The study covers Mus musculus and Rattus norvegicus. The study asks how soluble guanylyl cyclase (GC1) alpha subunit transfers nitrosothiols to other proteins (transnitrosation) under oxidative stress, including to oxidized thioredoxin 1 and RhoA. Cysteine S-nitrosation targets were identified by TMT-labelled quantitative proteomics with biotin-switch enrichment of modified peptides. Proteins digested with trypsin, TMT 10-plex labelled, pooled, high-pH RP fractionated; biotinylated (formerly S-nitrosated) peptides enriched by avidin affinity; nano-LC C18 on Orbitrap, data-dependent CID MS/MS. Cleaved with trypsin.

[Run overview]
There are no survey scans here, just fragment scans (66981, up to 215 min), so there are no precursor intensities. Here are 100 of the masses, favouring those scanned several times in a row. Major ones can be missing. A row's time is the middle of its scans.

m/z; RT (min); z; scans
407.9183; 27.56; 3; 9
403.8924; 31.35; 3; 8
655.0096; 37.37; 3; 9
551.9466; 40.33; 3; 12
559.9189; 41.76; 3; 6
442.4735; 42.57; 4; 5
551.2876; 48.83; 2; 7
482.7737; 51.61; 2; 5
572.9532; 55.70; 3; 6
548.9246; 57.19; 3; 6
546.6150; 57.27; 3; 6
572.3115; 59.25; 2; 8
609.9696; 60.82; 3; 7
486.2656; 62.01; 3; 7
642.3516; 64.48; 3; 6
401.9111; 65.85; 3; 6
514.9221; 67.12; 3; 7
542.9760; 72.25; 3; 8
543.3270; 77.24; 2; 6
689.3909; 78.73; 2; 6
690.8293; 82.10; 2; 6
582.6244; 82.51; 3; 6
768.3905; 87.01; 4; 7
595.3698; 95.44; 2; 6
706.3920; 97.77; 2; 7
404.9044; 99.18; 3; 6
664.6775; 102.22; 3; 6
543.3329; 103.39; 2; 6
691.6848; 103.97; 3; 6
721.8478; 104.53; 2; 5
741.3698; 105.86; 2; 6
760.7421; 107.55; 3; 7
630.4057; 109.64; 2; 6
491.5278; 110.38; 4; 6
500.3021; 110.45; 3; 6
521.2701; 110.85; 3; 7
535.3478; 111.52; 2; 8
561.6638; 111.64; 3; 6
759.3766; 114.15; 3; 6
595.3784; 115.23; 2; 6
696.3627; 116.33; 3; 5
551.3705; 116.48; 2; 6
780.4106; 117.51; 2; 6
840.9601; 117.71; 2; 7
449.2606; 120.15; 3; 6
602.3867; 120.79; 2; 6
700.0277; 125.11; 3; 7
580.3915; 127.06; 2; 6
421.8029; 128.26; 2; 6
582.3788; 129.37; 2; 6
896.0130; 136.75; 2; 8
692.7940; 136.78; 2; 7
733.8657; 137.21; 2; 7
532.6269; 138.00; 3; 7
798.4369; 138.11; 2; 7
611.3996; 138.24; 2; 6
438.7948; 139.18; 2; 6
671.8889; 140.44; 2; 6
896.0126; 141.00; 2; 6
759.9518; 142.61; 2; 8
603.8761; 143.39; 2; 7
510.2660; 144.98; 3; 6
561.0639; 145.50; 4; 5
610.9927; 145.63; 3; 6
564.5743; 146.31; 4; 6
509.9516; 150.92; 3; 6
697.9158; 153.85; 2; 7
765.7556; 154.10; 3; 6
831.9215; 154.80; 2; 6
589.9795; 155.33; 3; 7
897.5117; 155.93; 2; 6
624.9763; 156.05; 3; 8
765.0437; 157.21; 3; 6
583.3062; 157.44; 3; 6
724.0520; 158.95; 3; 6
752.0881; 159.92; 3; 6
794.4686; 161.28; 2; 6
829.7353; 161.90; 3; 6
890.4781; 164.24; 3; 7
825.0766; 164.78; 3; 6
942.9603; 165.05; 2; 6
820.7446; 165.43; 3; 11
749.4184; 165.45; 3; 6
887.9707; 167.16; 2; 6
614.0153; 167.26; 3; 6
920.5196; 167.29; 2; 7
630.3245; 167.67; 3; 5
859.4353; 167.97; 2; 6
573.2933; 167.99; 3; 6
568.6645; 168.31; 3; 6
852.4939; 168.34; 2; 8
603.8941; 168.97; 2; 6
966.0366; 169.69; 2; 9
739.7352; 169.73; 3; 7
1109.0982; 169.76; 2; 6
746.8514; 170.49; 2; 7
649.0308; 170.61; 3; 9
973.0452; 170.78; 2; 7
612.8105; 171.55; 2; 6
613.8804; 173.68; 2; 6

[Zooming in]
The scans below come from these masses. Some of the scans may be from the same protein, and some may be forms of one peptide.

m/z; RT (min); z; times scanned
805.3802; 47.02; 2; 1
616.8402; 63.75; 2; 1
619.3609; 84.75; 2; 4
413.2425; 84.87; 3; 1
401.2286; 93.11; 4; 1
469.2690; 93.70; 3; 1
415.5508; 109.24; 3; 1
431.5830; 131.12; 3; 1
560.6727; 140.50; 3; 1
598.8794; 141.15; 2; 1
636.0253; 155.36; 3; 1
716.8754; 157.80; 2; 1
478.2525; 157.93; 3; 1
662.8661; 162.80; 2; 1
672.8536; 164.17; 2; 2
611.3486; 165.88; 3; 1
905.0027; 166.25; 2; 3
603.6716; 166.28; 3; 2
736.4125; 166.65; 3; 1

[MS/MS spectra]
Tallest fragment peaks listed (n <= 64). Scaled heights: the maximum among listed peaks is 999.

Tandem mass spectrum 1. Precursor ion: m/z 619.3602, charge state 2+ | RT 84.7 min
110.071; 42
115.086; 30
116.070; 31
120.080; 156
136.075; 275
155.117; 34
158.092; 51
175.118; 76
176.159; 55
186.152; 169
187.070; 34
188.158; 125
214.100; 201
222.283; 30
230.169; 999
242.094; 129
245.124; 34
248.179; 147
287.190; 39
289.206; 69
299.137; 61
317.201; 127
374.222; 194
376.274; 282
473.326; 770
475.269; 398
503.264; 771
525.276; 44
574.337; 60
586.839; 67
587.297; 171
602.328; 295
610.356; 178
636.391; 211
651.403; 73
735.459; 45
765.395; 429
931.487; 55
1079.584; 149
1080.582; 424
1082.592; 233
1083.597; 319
Candidate: [+229.1629]-SGEVYPK[+229.1629] (confident, 99%)
Assignments: whole tag 230.169 | b3 503.264 | y2 473.326 | b5 765.395 | a3 475.269 | b4 602.328 | y1 376.274 | imm. Y 136.075 | y3 636.391 | b2 374.222 | prec-H2O(2+) 610.356 | b1 317.201 | a1 289.206 | a4 574.337 | y4 735.459 | GE internal 187.070

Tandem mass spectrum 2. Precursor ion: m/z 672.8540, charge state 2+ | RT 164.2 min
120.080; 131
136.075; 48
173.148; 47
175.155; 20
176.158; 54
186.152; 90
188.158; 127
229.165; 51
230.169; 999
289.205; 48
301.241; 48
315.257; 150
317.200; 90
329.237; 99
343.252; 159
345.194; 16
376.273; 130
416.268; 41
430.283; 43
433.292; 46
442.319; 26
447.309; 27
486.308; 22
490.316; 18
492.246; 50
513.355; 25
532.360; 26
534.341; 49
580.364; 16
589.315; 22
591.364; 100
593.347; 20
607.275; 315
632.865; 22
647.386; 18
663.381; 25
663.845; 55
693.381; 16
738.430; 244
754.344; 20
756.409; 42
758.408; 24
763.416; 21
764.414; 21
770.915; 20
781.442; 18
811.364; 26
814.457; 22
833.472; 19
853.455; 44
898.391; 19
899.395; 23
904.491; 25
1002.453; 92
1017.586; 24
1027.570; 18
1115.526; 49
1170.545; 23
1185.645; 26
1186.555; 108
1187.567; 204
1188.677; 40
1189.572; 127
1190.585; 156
Candidate: [+229.1629]-LC[+45.9877]DFGSAK[+229.1629] (confident, 99%)
Assignments: whole tag 230.169 | b3 607.275 | y5 738.430 | b1 343.252 | a1 315.257 | imm. F 120.080 | y1 376.273 | y4 591.364 | y7 1002.453 | prec-H2O(2+) 663.845 | b2 492.246 | y3 534.341 | y6 853.455 | y2-NH3 430.283 | y2 447.309 | b5 811.364 | b4 754.344 | b6 898.391

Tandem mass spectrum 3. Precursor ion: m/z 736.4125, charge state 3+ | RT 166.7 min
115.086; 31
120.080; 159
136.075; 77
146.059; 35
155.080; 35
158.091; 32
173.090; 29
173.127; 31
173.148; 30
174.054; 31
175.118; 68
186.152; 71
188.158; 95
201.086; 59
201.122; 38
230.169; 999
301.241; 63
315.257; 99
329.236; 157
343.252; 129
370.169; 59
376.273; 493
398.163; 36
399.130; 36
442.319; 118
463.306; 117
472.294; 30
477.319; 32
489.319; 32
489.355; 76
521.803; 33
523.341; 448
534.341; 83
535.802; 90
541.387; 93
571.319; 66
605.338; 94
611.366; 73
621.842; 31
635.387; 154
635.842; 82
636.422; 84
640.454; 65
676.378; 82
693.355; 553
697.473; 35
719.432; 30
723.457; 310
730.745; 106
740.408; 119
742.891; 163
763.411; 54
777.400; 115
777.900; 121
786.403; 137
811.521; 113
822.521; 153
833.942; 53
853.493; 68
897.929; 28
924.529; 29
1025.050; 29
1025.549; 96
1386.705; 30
Candidate: [+229.1629]-IERELAEAEDVSIFK[+229.1629] (confident, 99%)
Assignments: whole tag 230.169 | b10(2+) 693.355 | y1 376.273 | y2 523.341 | y4 723.457 | b11(2+) 742.891 | imm. F 120.080 | y5 822.521 | b12(2+) 786.403 | b1 343.252 | b12-H2O(2+) M+1 777.900 | b4-NH3 740.408 | b12-H2O(2+) 777.400 | a1 315.257 | b7(2+) 535.802 | y3 636.422 | b9(2+) 635.842 | b3-NH3 611.366 | b5-NH3 853.493 | b8(2+) 571.319 | AE internal 201.086 | b13-H2O(2+) 833.942 | SI internal 201.122 | SI-CO internal 173.127 | b2 472.294 | b6-NH3 924.529 | AE-CO internal 173.090

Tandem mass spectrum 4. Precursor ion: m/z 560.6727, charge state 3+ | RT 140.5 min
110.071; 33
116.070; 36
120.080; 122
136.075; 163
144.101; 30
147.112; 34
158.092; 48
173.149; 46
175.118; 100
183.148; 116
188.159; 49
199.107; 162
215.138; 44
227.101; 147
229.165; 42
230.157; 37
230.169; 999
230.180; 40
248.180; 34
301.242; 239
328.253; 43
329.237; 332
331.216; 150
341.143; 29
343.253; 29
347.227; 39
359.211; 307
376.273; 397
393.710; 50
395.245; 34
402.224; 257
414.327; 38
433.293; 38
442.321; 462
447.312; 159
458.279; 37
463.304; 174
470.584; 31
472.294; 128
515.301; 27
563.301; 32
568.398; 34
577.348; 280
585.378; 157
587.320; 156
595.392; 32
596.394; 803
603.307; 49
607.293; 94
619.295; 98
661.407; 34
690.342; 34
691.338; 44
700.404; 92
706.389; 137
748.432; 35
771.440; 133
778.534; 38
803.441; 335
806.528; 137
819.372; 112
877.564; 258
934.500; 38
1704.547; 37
Candidate: [+229.1629]-VLPGPIAPENSK[+229.1629] (confident, 99%)
Assignments: whole tag 230.169 | b4 596.394 | b2 442.321 | y1 376.273 | y5 803.441 | b1 329.237 | y3 577.348 | b7 877.564 | y5(2+) 402.224 | a1 301.242 | y2 463.304 | PE-CO internal 199.107 | PE internal 227.101 | b6 806.528 | y4 706.389 | y5-NH3(2+) 393.710 | a6 778.534 | a2 414.327 | a4 568.398 | PEN internal 341.143
Probable second peptide in the scan: [+229.1629]-EVEIAYSDVAK[+229.1629], charge 3, m/z 561.32; its peaks: y2 447.312 | b2 458.279 | b3 587.320 | y4 661.407 | b4 700.404 | y5 748.432 | b5 771.440 | b6 934.500

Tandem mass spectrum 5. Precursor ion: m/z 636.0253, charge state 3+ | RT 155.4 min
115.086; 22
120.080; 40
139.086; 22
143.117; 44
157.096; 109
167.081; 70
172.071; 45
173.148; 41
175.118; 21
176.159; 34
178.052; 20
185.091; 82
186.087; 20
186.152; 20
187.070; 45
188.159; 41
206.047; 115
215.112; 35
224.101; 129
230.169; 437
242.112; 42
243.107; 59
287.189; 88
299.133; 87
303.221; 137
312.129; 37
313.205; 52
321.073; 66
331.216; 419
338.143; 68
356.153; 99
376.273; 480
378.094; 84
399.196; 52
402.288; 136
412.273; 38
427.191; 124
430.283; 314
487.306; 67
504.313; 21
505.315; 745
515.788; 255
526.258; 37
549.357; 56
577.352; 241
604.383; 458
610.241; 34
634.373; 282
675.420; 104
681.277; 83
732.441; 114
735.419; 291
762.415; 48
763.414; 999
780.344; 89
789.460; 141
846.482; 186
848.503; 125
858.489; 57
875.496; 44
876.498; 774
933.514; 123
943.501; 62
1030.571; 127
Candidate: [+229.1629]-TVFGELPSGGGAVEK[+229.1629] (confident, 99%)
Assignments: b5 763.414 | b6 876.498 | y2 505.315 | y1 376.273 | y3 604.383 | whole tag 230.169 | b1 331.216 | b2 430.283 | a5 735.419 | b4 634.373 | y9(2+) 515.788 | b3 577.352 | y7 846.482 | y6 789.460 | a1 303.221 | a2 402.288 | PSG-H2O internal 224.101 | y9 1030.571 | a6 848.503 | PSGGGA internal 427.191 | y8 933.514 | y5 732.441 | PS-CO internal 157.096 | y4 675.420 | PSGGG internal 356.153 | PSGG internal 299.133 | PS internal 185.091 | PS-H2O internal 167.081 | y2-H2O 487.306 | GGGA internal 243.107 | b6-H2O 858.489 | a3 549.357 | GE internal 187.070 | GGG internal 172.071 | PSG internal 242.112 | imm. F 120.080 | b2-H2O 412.273 | GGA internal 186.087

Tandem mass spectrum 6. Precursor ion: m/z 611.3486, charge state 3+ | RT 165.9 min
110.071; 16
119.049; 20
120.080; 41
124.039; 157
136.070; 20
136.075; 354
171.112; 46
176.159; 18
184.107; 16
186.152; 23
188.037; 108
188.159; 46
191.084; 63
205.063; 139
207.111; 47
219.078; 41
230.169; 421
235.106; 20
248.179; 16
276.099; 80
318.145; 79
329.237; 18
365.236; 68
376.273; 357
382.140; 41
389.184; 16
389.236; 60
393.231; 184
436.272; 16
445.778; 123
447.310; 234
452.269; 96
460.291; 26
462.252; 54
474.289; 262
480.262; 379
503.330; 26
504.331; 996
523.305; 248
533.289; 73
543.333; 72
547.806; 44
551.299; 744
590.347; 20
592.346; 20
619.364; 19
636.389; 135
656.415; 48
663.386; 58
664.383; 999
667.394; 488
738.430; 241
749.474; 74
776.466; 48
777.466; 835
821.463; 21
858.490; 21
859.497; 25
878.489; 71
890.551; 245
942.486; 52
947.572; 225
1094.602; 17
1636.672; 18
Candidate: [+229.1629]-YSALILGM[+15.9949]AYGAK[+229.1629] (leaning, 75%) or [+229.1629]-YSALIIGM[+15.9949]AYGAK[+229.1629] (doubtful, 25%)
Assignments (best match): b4 664.383 | y3 504.331 | b5 777.466 | b3 551.299 | y4 667.394 | whole tag 230.169 | b2 480.262 | y1 376.273 | imm. Y 136.075 | a3 523.305 | b6 890.551 | y5 738.430 | y2 447.310 | b7 947.572 | b1 393.231 | GM[+15.9949] internal 205.063 | a4 636.389 | a2 452.269 | GM[+15.9949]A internal 276.099 | LGM[+15.9949] internal 318.145 | a5 749.474 | b3-H2O 533.289 | y7-CH4SO 878.489 | a1 365.236 | M[+15.9949]A-CO internal 191.084 | b2-H2O 462.252 | y7 942.486 | AY-CO internal 207.111 | LG internal 171.112 | M[+15.9949]A internal 219.078 | M[+15.9949]AY internal 382.140 | y6-CH4SO 821.463 | AY internal 235.106 | b8 1094.602 | LGM[+15.9949]A internal 389.184
Probable second peptide in the scan: [+229.1629]-VVDLMAYM[+15.9949]ASK[+229.1629]E, charge 3, m/z 610.99; its peaks: b3 543.333 | y3 592.346 | b4 656.415 | y4 663.386 | b6 858.490

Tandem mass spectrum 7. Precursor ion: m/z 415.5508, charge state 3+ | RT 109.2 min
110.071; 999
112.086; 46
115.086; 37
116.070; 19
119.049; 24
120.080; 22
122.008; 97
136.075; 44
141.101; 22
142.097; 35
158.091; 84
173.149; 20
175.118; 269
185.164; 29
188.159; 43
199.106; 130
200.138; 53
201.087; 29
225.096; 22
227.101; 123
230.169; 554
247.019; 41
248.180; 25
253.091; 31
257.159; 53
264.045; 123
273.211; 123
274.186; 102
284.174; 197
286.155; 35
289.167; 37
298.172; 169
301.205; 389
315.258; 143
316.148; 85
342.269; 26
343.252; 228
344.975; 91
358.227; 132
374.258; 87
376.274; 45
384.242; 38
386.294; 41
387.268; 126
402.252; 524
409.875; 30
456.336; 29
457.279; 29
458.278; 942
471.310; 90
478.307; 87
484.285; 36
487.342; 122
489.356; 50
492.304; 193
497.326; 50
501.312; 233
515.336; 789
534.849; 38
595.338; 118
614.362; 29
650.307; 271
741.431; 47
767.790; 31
Candidate: [+229.1629]-LDHC[+45.9877]NIVR (confident, 99%)
Assignments: imm. H 110.071 | b2 458.278 | whole tag 230.169 | y5 650.307 | y1 175.118 | y4 501.312 | b1 343.252 | b3(2+) 298.172 | a1 315.258 | y3 387.268 | C[+45.9877]N internal 264.045 | b3 595.338 | y2 274.186 | y1-NH3 158.091 | y2-NH3 257.159 | imm. R-NH3 112.086 | b3-H2O(2+) 289.167 | y4-NH3 484.285 | DH internal 253.091 | prec-NH3(3+) 409.875 | DH-CO internal 225.096

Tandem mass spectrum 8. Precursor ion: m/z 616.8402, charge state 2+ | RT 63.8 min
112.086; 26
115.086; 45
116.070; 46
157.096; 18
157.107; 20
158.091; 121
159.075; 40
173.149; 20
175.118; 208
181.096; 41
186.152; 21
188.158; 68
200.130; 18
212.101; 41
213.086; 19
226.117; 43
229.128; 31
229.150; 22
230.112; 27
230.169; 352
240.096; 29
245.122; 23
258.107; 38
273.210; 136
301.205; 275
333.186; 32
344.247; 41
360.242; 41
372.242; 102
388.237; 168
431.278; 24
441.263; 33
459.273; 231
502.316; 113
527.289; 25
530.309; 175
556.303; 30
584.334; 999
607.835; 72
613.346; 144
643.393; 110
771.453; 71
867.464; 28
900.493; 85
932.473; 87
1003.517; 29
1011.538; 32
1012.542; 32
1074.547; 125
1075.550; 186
Candidate: [+229.1629]-AASAIQESAR (confident, 99%)
Assignments: whole tag 230.169 | b1 301.205 | b3 459.273 | y1 175.118 | b4 530.309 | a1 273.210 | y1-NH3 158.091 | a4 502.316 | b5 643.393 | b2 372.242 | y9 932.473 | b7 900.493 | prec-H2O(2+) 607.835 | b6 771.453 | ASA-H2O internal 212.101 | a2 344.247 | b3-H2O 441.263 | y3 333.186 | y2-NH3 229.128 | ASA internal 230.112 | imm. R-NH3 112.086 | a3 431.278 | y1-H2O 157.107

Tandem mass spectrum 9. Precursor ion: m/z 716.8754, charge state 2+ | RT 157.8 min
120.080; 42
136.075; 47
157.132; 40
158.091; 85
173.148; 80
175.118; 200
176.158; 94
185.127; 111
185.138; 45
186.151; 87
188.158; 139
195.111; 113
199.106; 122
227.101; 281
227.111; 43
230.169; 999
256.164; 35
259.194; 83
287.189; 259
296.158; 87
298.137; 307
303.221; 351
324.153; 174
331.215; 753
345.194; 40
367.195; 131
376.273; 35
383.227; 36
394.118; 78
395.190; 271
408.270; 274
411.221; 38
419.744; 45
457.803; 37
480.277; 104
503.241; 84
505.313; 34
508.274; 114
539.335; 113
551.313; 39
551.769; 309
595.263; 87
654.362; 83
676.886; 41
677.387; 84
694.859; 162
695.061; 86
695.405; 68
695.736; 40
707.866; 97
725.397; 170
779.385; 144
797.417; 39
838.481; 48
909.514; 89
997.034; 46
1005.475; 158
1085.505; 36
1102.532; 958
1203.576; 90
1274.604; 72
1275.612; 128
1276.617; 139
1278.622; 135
Candidate: [+229.1629]-TPPEAIALC[+45.9877]SR (confident, 99%)
Assignments: whole tag 230.169 | y10 1102.532 | b1 331.215 | a1 303.221 | y10(2+) 551.769 | y5(2+) 298.137 | PE internal 227.101 | PPEA internal 395.190 | y1 175.118 | PPE internal 324.153 | b5 725.397 | y9 1005.475 | y7 779.385 | PE-CO internal 199.106 | PPEAI internal 508.274 | PP internal 195.111 | AI internal 185.127 | prec-H2O(2+) 707.866 | b7 909.514 | y5 595.263 | y1-NH3 158.091 | y9(2+) 503.241 | b4 654.362 | y3-NH3 394.118 | b6 838.481 | AI-CO internal 157.132 | PEAI internal 411.221 | y10-NH3 1085.505 | AIA internal 256.164

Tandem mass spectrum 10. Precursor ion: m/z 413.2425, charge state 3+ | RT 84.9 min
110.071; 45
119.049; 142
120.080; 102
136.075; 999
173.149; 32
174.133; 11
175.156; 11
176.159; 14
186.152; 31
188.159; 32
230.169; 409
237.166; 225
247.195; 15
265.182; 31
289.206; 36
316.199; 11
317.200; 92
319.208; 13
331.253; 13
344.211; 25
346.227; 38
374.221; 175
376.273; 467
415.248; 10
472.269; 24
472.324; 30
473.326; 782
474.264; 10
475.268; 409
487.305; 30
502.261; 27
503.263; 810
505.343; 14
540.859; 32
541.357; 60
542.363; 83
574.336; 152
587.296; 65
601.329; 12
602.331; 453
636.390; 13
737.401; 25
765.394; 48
The same neutral mass as scan 1, in a different charge state and at about the same time. Shared peaks include that scan's b1, b2, b3, b4, b5, y1, y2 and y3.
Candidate: [+229.1629]-SGEVYPK[+229.1629] (confident, 99%)
Assignments: imm. Y 136.075 | b3 503.263 | y2 473.326 | y1 376.273 | b4 602.331 | a3 475.268 | whole tag 230.169 | y2(2+) 237.166 | b2 374.221 | a4 574.336 | b1 317.200 | b5 765.394 | a2 346.227 | a1 289.206 | a5 737.401 | y3 636.390

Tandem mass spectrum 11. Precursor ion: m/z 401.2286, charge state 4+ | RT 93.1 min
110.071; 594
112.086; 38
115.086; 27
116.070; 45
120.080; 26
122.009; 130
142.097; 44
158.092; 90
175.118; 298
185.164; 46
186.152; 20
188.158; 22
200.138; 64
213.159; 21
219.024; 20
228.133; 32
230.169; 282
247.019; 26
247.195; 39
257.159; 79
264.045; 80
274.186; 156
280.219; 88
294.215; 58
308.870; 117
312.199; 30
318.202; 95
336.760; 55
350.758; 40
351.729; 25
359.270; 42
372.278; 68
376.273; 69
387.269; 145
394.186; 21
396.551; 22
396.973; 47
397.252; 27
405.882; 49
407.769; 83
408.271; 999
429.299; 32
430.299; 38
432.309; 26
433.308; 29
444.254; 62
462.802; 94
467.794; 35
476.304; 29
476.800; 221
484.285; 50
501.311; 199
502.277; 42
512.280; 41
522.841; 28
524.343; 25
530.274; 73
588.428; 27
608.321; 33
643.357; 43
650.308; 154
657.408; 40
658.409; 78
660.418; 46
Compared with scan 7, this peptide measures about 357.25 Da heavier. The peaks in common include scan 7's y1, y2, y3, y4 and y5. Moved by the same mass, divided by the ion's charge: scan 7's b3(2+) to 476.800 (b4(2+) here).
Candidate: [+229.1629]-K[+229.1629]LDHC[+45.9877]NIVR (confident, 99%)
Assignments: b3(2+) 408.271 | imm. H 110.071 | y1 175.118 | whole tag 230.169 | b4(2+) 476.800 | y4 501.311 | y2 274.186 | y5 650.308 | y3 387.269 | b4(3+) 318.202 | y1-NH3 158.092 | C[+45.9877]N internal 264.045 | y2-NH3 257.159 | NI-CO internal 200.138 | b1(2+) 294.215 | y4-NH3 484.285 | b6(3+) 405.882 | prec-NH3(4+) 396.973 | IV-CO internal 185.164 | b2(2+) 350.758 | imm. R-NH3 112.086 | b4-H2O(2+) 467.794 | b6(2+) 608.321 | NI internal 228.133 | IV internal 213.159 | y6(2+) 394.186

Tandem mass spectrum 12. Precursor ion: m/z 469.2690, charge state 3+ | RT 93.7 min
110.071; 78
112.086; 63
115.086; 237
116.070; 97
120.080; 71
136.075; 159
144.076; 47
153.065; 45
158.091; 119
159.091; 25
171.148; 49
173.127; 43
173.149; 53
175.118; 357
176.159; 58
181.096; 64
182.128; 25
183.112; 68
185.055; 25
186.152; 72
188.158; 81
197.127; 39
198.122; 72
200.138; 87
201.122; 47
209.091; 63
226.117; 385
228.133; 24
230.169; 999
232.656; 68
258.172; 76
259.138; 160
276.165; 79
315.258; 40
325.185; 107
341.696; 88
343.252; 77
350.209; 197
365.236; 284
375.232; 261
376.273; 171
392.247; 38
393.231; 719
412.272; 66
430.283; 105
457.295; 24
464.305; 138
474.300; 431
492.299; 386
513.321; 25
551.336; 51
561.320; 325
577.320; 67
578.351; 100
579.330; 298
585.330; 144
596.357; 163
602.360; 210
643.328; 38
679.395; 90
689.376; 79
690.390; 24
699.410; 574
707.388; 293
Candidate: [+229.1629]-YVSQPQVVTR (confident, 99%)
Assignments: whole tag 230.169 | b1 393.231 | y6 699.410 | y4 474.300 | b2 492.299 | QP internal 226.117 | y1 175.118 | b3-H2O 561.320 | b3 579.330 | b4 707.388 | a1 365.236 | y3 375.232 | y5 602.360 | y6(2+) 350.209 | y2-NH3 259.138 | imm. Y 136.075 | y5-NH3 585.330 | a2 464.305 | y1-NH3 158.091 | PQV internal 325.185 | a4 679.395 | y6-NH3(2+) 341.696 | QV-CO internal 200.138 | y2 276.165 | b4-H2O 689.376 | QP-CO internal 198.122 | VT-H2O internal 183.112 | imm. R-NH3 112.086 | a3 551.336 | VT internal 201.122 | VT-CO internal 173.127 | QV internal 228.133

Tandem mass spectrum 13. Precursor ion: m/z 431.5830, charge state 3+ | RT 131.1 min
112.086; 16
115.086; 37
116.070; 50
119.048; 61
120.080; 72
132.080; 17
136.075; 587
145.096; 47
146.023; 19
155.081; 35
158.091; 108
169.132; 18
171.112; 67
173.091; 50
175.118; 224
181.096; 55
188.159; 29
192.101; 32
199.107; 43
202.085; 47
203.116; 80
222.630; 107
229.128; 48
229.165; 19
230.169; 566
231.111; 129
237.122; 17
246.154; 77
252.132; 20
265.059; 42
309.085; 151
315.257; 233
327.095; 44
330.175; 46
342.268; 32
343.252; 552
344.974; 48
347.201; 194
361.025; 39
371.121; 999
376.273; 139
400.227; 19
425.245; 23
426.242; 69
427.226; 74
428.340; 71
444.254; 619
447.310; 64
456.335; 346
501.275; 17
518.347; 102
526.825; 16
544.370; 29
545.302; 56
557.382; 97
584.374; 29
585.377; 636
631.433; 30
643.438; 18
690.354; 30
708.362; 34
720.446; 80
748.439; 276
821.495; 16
Candidate: [+229.1629]-LLEYTPTAR (confident, 99%)
Assignments: b3 585.377 | y4 444.254 | imm. Y 136.075 | whole tag 230.169 | b1 343.252 | b2 456.335 | b4 748.439 | a1 315.257 | y1 175.118 | y3 347.201 | y1-NH3 158.091 | y4(2+) 222.630 | a3 557.382 | a4 720.446 | y2 246.154 | y4-NH3 427.226 | a2 428.340 | y4-H2O 426.242 | TP-CO internal 171.112 | y5 545.302 | TP-H2O internal 181.096 | TA internal 173.091 | y2-NH3 229.128 | TA-CO internal 145.096 | y3-NH3 330.175 | TP internal 199.107 | TA-H2O internal 155.081 | y6 708.362 | y6-H2O 690.354 | imm. R-NH3 112.086

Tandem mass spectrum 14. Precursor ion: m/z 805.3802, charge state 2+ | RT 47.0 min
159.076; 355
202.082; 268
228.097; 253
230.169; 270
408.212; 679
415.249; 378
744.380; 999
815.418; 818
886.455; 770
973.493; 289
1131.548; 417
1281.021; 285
Candidate: [+229.1629]-GQTNNAASASASNST (fairly confident, 90%)
Assignments: b5 744.380 | b6 815.418 | b7 886.455 | b10 1131.548 | b2 415.249 | AS internal 159.076 | b8 973.493 | whole tag 230.169 | SN internal 202.082

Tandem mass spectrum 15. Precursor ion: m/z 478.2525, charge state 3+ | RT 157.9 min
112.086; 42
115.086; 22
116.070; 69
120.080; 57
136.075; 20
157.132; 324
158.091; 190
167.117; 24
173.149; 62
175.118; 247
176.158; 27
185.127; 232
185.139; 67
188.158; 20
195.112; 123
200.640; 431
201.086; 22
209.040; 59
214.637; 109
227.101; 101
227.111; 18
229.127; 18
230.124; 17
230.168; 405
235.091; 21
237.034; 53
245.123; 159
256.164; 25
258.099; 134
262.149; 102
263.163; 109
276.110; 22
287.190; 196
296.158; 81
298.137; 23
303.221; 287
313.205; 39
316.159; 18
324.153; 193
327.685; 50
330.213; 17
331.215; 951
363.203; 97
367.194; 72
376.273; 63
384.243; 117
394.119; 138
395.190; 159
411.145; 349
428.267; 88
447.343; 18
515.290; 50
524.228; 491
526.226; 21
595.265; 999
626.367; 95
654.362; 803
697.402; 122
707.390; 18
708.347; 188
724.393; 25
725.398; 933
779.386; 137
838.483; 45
The same neutral mass as scan 9, in a different charge state and at about the same time. Shared peaks include that scan's b1, b4, b5, b6, y1, y5, y5(2+) and y7.
Candidate: [+229.1629]-TPPEAIALC[+45.9877]SR (confident, 99%)
Assignments: y5 595.265 | b1 331.215 | b5 725.398 | b4 654.362 | y4 524.228 | whole tag 230.168 | y3 411.145 | AI-CO internal 157.132 | a1 303.221 | y1 175.118 | AI internal 185.127 | PPE internal 324.153 | y1-NH3 158.091 | y6 708.347 | y2-NH3 245.123 | PPEA internal 395.190 | y3-NH3 394.119 | y7 779.386 | PP internal 195.112 | a5 697.402 | y2 262.149 | PE internal 227.101 | a4 626.367 | b2 428.267 | C[+45.9877]S-CO internal 209.040 | C[+45.9877]S internal 237.034 | b6 838.483 | imm. R-NH3 112.086 | AIA internal 256.164 | PP-CO internal 167.117 | y5(2+) 298.137 | EA internal 201.086 | b5-H2O 707.390

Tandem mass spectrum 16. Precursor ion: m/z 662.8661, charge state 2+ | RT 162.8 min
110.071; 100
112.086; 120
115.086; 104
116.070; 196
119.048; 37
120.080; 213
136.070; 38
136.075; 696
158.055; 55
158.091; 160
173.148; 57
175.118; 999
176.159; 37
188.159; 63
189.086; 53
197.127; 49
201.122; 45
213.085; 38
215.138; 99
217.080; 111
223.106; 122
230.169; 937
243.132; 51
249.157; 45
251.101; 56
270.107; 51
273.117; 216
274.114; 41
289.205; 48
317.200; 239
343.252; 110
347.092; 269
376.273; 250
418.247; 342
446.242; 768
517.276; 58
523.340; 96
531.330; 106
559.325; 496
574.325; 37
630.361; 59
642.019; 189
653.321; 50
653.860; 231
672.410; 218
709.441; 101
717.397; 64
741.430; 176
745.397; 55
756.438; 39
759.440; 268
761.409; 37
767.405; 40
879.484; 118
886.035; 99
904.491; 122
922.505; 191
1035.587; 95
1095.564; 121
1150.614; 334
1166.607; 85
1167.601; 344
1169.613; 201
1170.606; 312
Candidate: [+229.1629]-TVEISYEVR (tentative, 55%)
Assignments: y1 175.118 | whole tag 230.169 | imm. Y 136.075 | b3 559.325 | b8 1150.614 | b5 759.440 | prec-H2O(2+) 653.860 | b4 672.410 | b6 922.505 | b5-H2O 741.430 | y1-NH3 158.091 | b6-H2O 904.491 | imm. R-NH3 112.086 | a3 531.330 | y5 653.321

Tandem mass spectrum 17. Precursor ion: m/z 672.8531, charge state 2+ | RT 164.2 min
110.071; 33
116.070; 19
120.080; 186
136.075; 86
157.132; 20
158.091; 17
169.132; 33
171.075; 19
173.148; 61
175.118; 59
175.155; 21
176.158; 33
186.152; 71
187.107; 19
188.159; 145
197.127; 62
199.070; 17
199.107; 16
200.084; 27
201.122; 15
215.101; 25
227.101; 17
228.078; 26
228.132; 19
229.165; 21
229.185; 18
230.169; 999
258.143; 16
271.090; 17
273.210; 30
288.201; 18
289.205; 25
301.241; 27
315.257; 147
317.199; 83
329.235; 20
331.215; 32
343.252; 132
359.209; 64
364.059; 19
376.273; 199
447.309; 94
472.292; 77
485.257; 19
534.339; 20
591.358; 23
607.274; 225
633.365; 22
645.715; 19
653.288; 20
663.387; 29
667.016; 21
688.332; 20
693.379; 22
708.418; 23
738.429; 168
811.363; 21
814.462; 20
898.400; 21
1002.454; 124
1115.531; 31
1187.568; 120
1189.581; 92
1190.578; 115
The same precursor as scan 2 and at about the same time. Recurring here: scan 2's b5, b6, y1, y2, y3, y4, y5 and y7.
Candidate: [+229.1629]-LC[+45.9877]DFGSAK[+229.1629] (confident, 99%)
Assignments: whole tag 230.169 | b3 607.274 | y1 376.273 | imm. F 120.080 | y5 738.429 | a1 315.257 | b1 343.252 | y7 1002.454 | y2 447.309 | y4 591.358 | b6 898.400 | b5 811.363 | y3 534.339

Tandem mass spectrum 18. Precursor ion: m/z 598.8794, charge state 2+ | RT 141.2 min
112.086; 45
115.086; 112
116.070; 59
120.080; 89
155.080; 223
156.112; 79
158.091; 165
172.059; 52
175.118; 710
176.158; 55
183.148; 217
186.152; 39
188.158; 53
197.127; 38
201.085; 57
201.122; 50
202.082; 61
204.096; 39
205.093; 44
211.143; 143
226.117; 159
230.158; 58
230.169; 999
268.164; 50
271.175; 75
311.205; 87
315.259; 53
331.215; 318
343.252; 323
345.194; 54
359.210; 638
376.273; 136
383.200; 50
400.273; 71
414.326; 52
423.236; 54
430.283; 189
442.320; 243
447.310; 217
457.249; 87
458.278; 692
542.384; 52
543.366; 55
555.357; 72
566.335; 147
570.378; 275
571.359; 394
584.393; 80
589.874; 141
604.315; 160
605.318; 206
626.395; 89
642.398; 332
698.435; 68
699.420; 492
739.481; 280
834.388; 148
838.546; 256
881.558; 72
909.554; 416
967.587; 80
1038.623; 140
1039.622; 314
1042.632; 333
Candidate: [+229.1629]-EVIAGPLLR (confident, 99%)
Assignments: whole tag 230.169 | y1 175.118 | b2 458.278 | b1 359.210 | b5 699.420 | b7 909.554 | b3 571.359 | b4 642.398 | a1 331.215 | y7 739.481 | y8 838.546 | GP internal 155.080 | PL-CO internal 183.148 | a2 430.283 | y1-NH3 158.091 | AGP internal 226.117 | PL internal 211.143 | prec-H2O(2+) 589.874 | y6 626.395 | y2-NH3 271.175 | y5 555.357 | a7 881.558 | a3 543.366 | GPL internal 268.164 | imm. R-NH3 112.086

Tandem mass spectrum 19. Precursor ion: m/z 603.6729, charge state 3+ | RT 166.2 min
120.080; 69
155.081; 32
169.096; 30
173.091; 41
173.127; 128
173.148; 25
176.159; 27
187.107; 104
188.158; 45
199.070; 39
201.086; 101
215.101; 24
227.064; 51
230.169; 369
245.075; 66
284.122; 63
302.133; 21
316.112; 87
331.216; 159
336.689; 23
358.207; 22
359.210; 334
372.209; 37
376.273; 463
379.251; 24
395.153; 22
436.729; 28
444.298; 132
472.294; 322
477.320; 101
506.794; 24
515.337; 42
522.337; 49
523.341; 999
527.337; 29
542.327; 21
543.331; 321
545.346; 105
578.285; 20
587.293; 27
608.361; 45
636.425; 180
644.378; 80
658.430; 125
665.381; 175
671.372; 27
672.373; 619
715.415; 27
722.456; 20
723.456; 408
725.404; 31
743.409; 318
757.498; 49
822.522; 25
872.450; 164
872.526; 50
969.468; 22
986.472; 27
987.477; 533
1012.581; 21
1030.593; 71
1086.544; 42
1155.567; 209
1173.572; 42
Compared with scan 3, this peptide measures about 398.22 Da lighter. Recurring here: that scan's y1, y2, y3, y4 and y5.
Candidate: [+229.1629]-ELAEAEDVSIFK[+229.1629] (confident, 99%)
Assignments: y2 523.341 | b4 672.373 | b7 987.477 | y1 376.273 | y4 723.456 | whole tag 230.169 | b1 359.210 | b2 472.294 | b3 543.331 | b5 743.409 | b9-H2O 1155.567 | y3 636.425 | b6 872.450 | a1 331.216 | a2 444.298 | VS internal 187.107 | AE internal 201.086 | AED internal 316.112 | a4 644.378 | imm. F 120.080 | ED internal 245.075 | DVS-H2O internal 284.122 | ED-H2O internal 227.064 | b9 1173.572 | a3 515.337 | b8 1086.544 | AE-CO internal 173.091 | b5-H2O 725.404 | VS-H2O internal 169.096 | a5 715.415 | y5 822.522 | DV internal 215.101 | b7-H2O 969.468 | DVS internal 302.133
Probable second peptide in the scan: [+229.1629]-TLTIVDTGIGMTK[+229.1629], charge 3, m/z 603.36; its peaks: y2 477.320 | b3 545.346 | y3 608.361 | b4 658.430 | y4 665.381 | b5 757.498 | b6 872.526 | b8 1030.593

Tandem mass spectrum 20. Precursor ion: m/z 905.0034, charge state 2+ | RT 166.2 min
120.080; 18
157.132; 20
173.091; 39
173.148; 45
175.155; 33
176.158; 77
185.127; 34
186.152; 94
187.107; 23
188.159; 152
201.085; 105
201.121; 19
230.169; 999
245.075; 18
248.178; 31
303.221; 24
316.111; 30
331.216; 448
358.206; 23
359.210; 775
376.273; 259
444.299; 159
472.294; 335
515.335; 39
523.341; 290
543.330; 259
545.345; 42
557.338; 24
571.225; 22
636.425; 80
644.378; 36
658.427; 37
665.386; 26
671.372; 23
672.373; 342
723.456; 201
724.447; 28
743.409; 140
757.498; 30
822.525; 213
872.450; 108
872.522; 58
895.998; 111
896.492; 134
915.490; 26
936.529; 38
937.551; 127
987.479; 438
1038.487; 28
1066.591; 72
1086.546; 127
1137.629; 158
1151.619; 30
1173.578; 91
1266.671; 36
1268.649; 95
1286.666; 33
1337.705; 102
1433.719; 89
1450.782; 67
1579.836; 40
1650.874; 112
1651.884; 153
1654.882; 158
Same neutral mass as scan 19, in a different charge state and at about the same time. The peaks in common include scan 19's b7, b8, b9, y1, y2, y3, y4 and y5.
Candidate: [+229.1629]-ELAEAEDVSIFK[+229.1629] (confident, 99%)
Assignments: whole tag 230.169 | b1 359.210 | a1 331.216 | b7 987.479 | b4 672.373 | b2 472.294 | y2 523.341 | b3 543.330 | y1 376.273 | y5 822.525 | y4 723.456 | a2 444.299 | y8 1137.629 | b5 743.409 | prec-NH3(2+) 896.492 | b8 1086.546 | y6 937.551 | prec-H2O(2+) 895.998 | b6 872.450 | AE internal 201.085 | y10 1337.705 | b10-H2O 1268.649 | b9 1173.578 | b11 1433.719 | y3 636.425 | y7 1066.591 | y11 1450.782 | AE-CO internal 173.091 | a3 515.335 | a4 644.378 | y9 1266.671 | LA internal 185.127 | b10 1286.666 | AED internal 316.111 | VS internal 187.107 | LA-CO internal 157.132 | SI internal 201.121 | ED internal 245.075 | imm. F 120.080
Probable second peptide in the scan: [+229.1629]-TLTIVDTGIGMTK[+229.1629], charge 2, m/z 904.53; its peaks: b3 545.345 | b4 658.427 | y4 665.386 | b5 757.498 | b6 872.522 | y7 936.529

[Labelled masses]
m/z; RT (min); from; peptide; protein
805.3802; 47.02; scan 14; [+229.1629]-GQTNNAASASASNST; Gsk3b
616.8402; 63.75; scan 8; [+229.1629]-AASAIQESAR; G4
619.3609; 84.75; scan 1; [+229.1629]-SGEVYPK[+229.1629]; Galm
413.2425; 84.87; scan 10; [+229.1629]-SGEVYPK[+229.1629]; Galm
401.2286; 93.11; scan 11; [+229.1629]-K[+229.1629]LDHC[+45.9877]NIVR; Gsk3b (or a close relative)
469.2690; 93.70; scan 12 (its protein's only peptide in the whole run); [+229.1629]-YVSQPQVVTR; Syngr2 (rests on one peptide)
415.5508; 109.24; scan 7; [+229.1629]-LDHC[+45.9877]NIVR; Gsk3b (or a close relative)
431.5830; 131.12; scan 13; [+229.1629]-LLEYTPTAR; Gsk3b
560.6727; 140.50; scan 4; [+229.1629]-VLPGPIAPENSK[+229.1629]; Chd8
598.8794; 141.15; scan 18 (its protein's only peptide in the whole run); [+229.1629]-EVIAGPLLR; Nxn (rests on one peptide)
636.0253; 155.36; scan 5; [+229.1629]-TVFGELPSGGGAVEK[+229.1629]; Galm
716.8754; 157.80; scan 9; [+229.1629]-TPPEAIALC[+45.9877]SR; Gsk3b
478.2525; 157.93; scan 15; [+229.1629]-TPPEAIALC[+45.9877]SR; Gsk3b
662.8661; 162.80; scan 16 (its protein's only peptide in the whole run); [+229.1629]-TVEISYEVR (uncertain); RCG54846 (A6IJ46), if the peptide is right (rests on one peptide)
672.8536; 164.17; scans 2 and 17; [+229.1629]-LC[+45.9877]DFGSAK[+229.1629]; Gsk3b (or a close relative)
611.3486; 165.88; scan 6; [+229.1629]-YSALILGM[+15.9949]AYGAK[+229.1629] (I or L uncertain); Atp5me
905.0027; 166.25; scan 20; [+229.1629]-ELAEAEDVSIFK[+229.1629]; Atp5me
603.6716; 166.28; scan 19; [+229.1629]-ELAEAEDVSIFK[+229.1629]; Atp5me
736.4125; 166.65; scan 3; [+229.1629]-IERELAEAEDVSIFK[+229.1629]; Atp5me

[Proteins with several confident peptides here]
- Scans 1, 5 and 10: 2 peptides of Galactose mutarotase (Galm, Q66HG4, Rattus norvegicus). These scans cover residues 7-21 and 294-300 of its 342 residues.
- Scans 2, 7, 9, 11, 13, 14, 15 and 17: 6 peptides of Glycogen synthase kinase-3 beta (Gsk3b, P18266, Rattus norvegicus). These scans cover residues 103-111, 198-205, 309-328 and 406-420 of its 420 residues. 3 of the peptides could also come from a close relative.
- Scans 3, 6, 19 and 20: 3 peptides of ATP synthase F(0) complex subunit e, mitochondrial (Atp5me, P29419, Rattus norvegicus). These scans cover residues 16-28 and 57-71 of its 71 residues.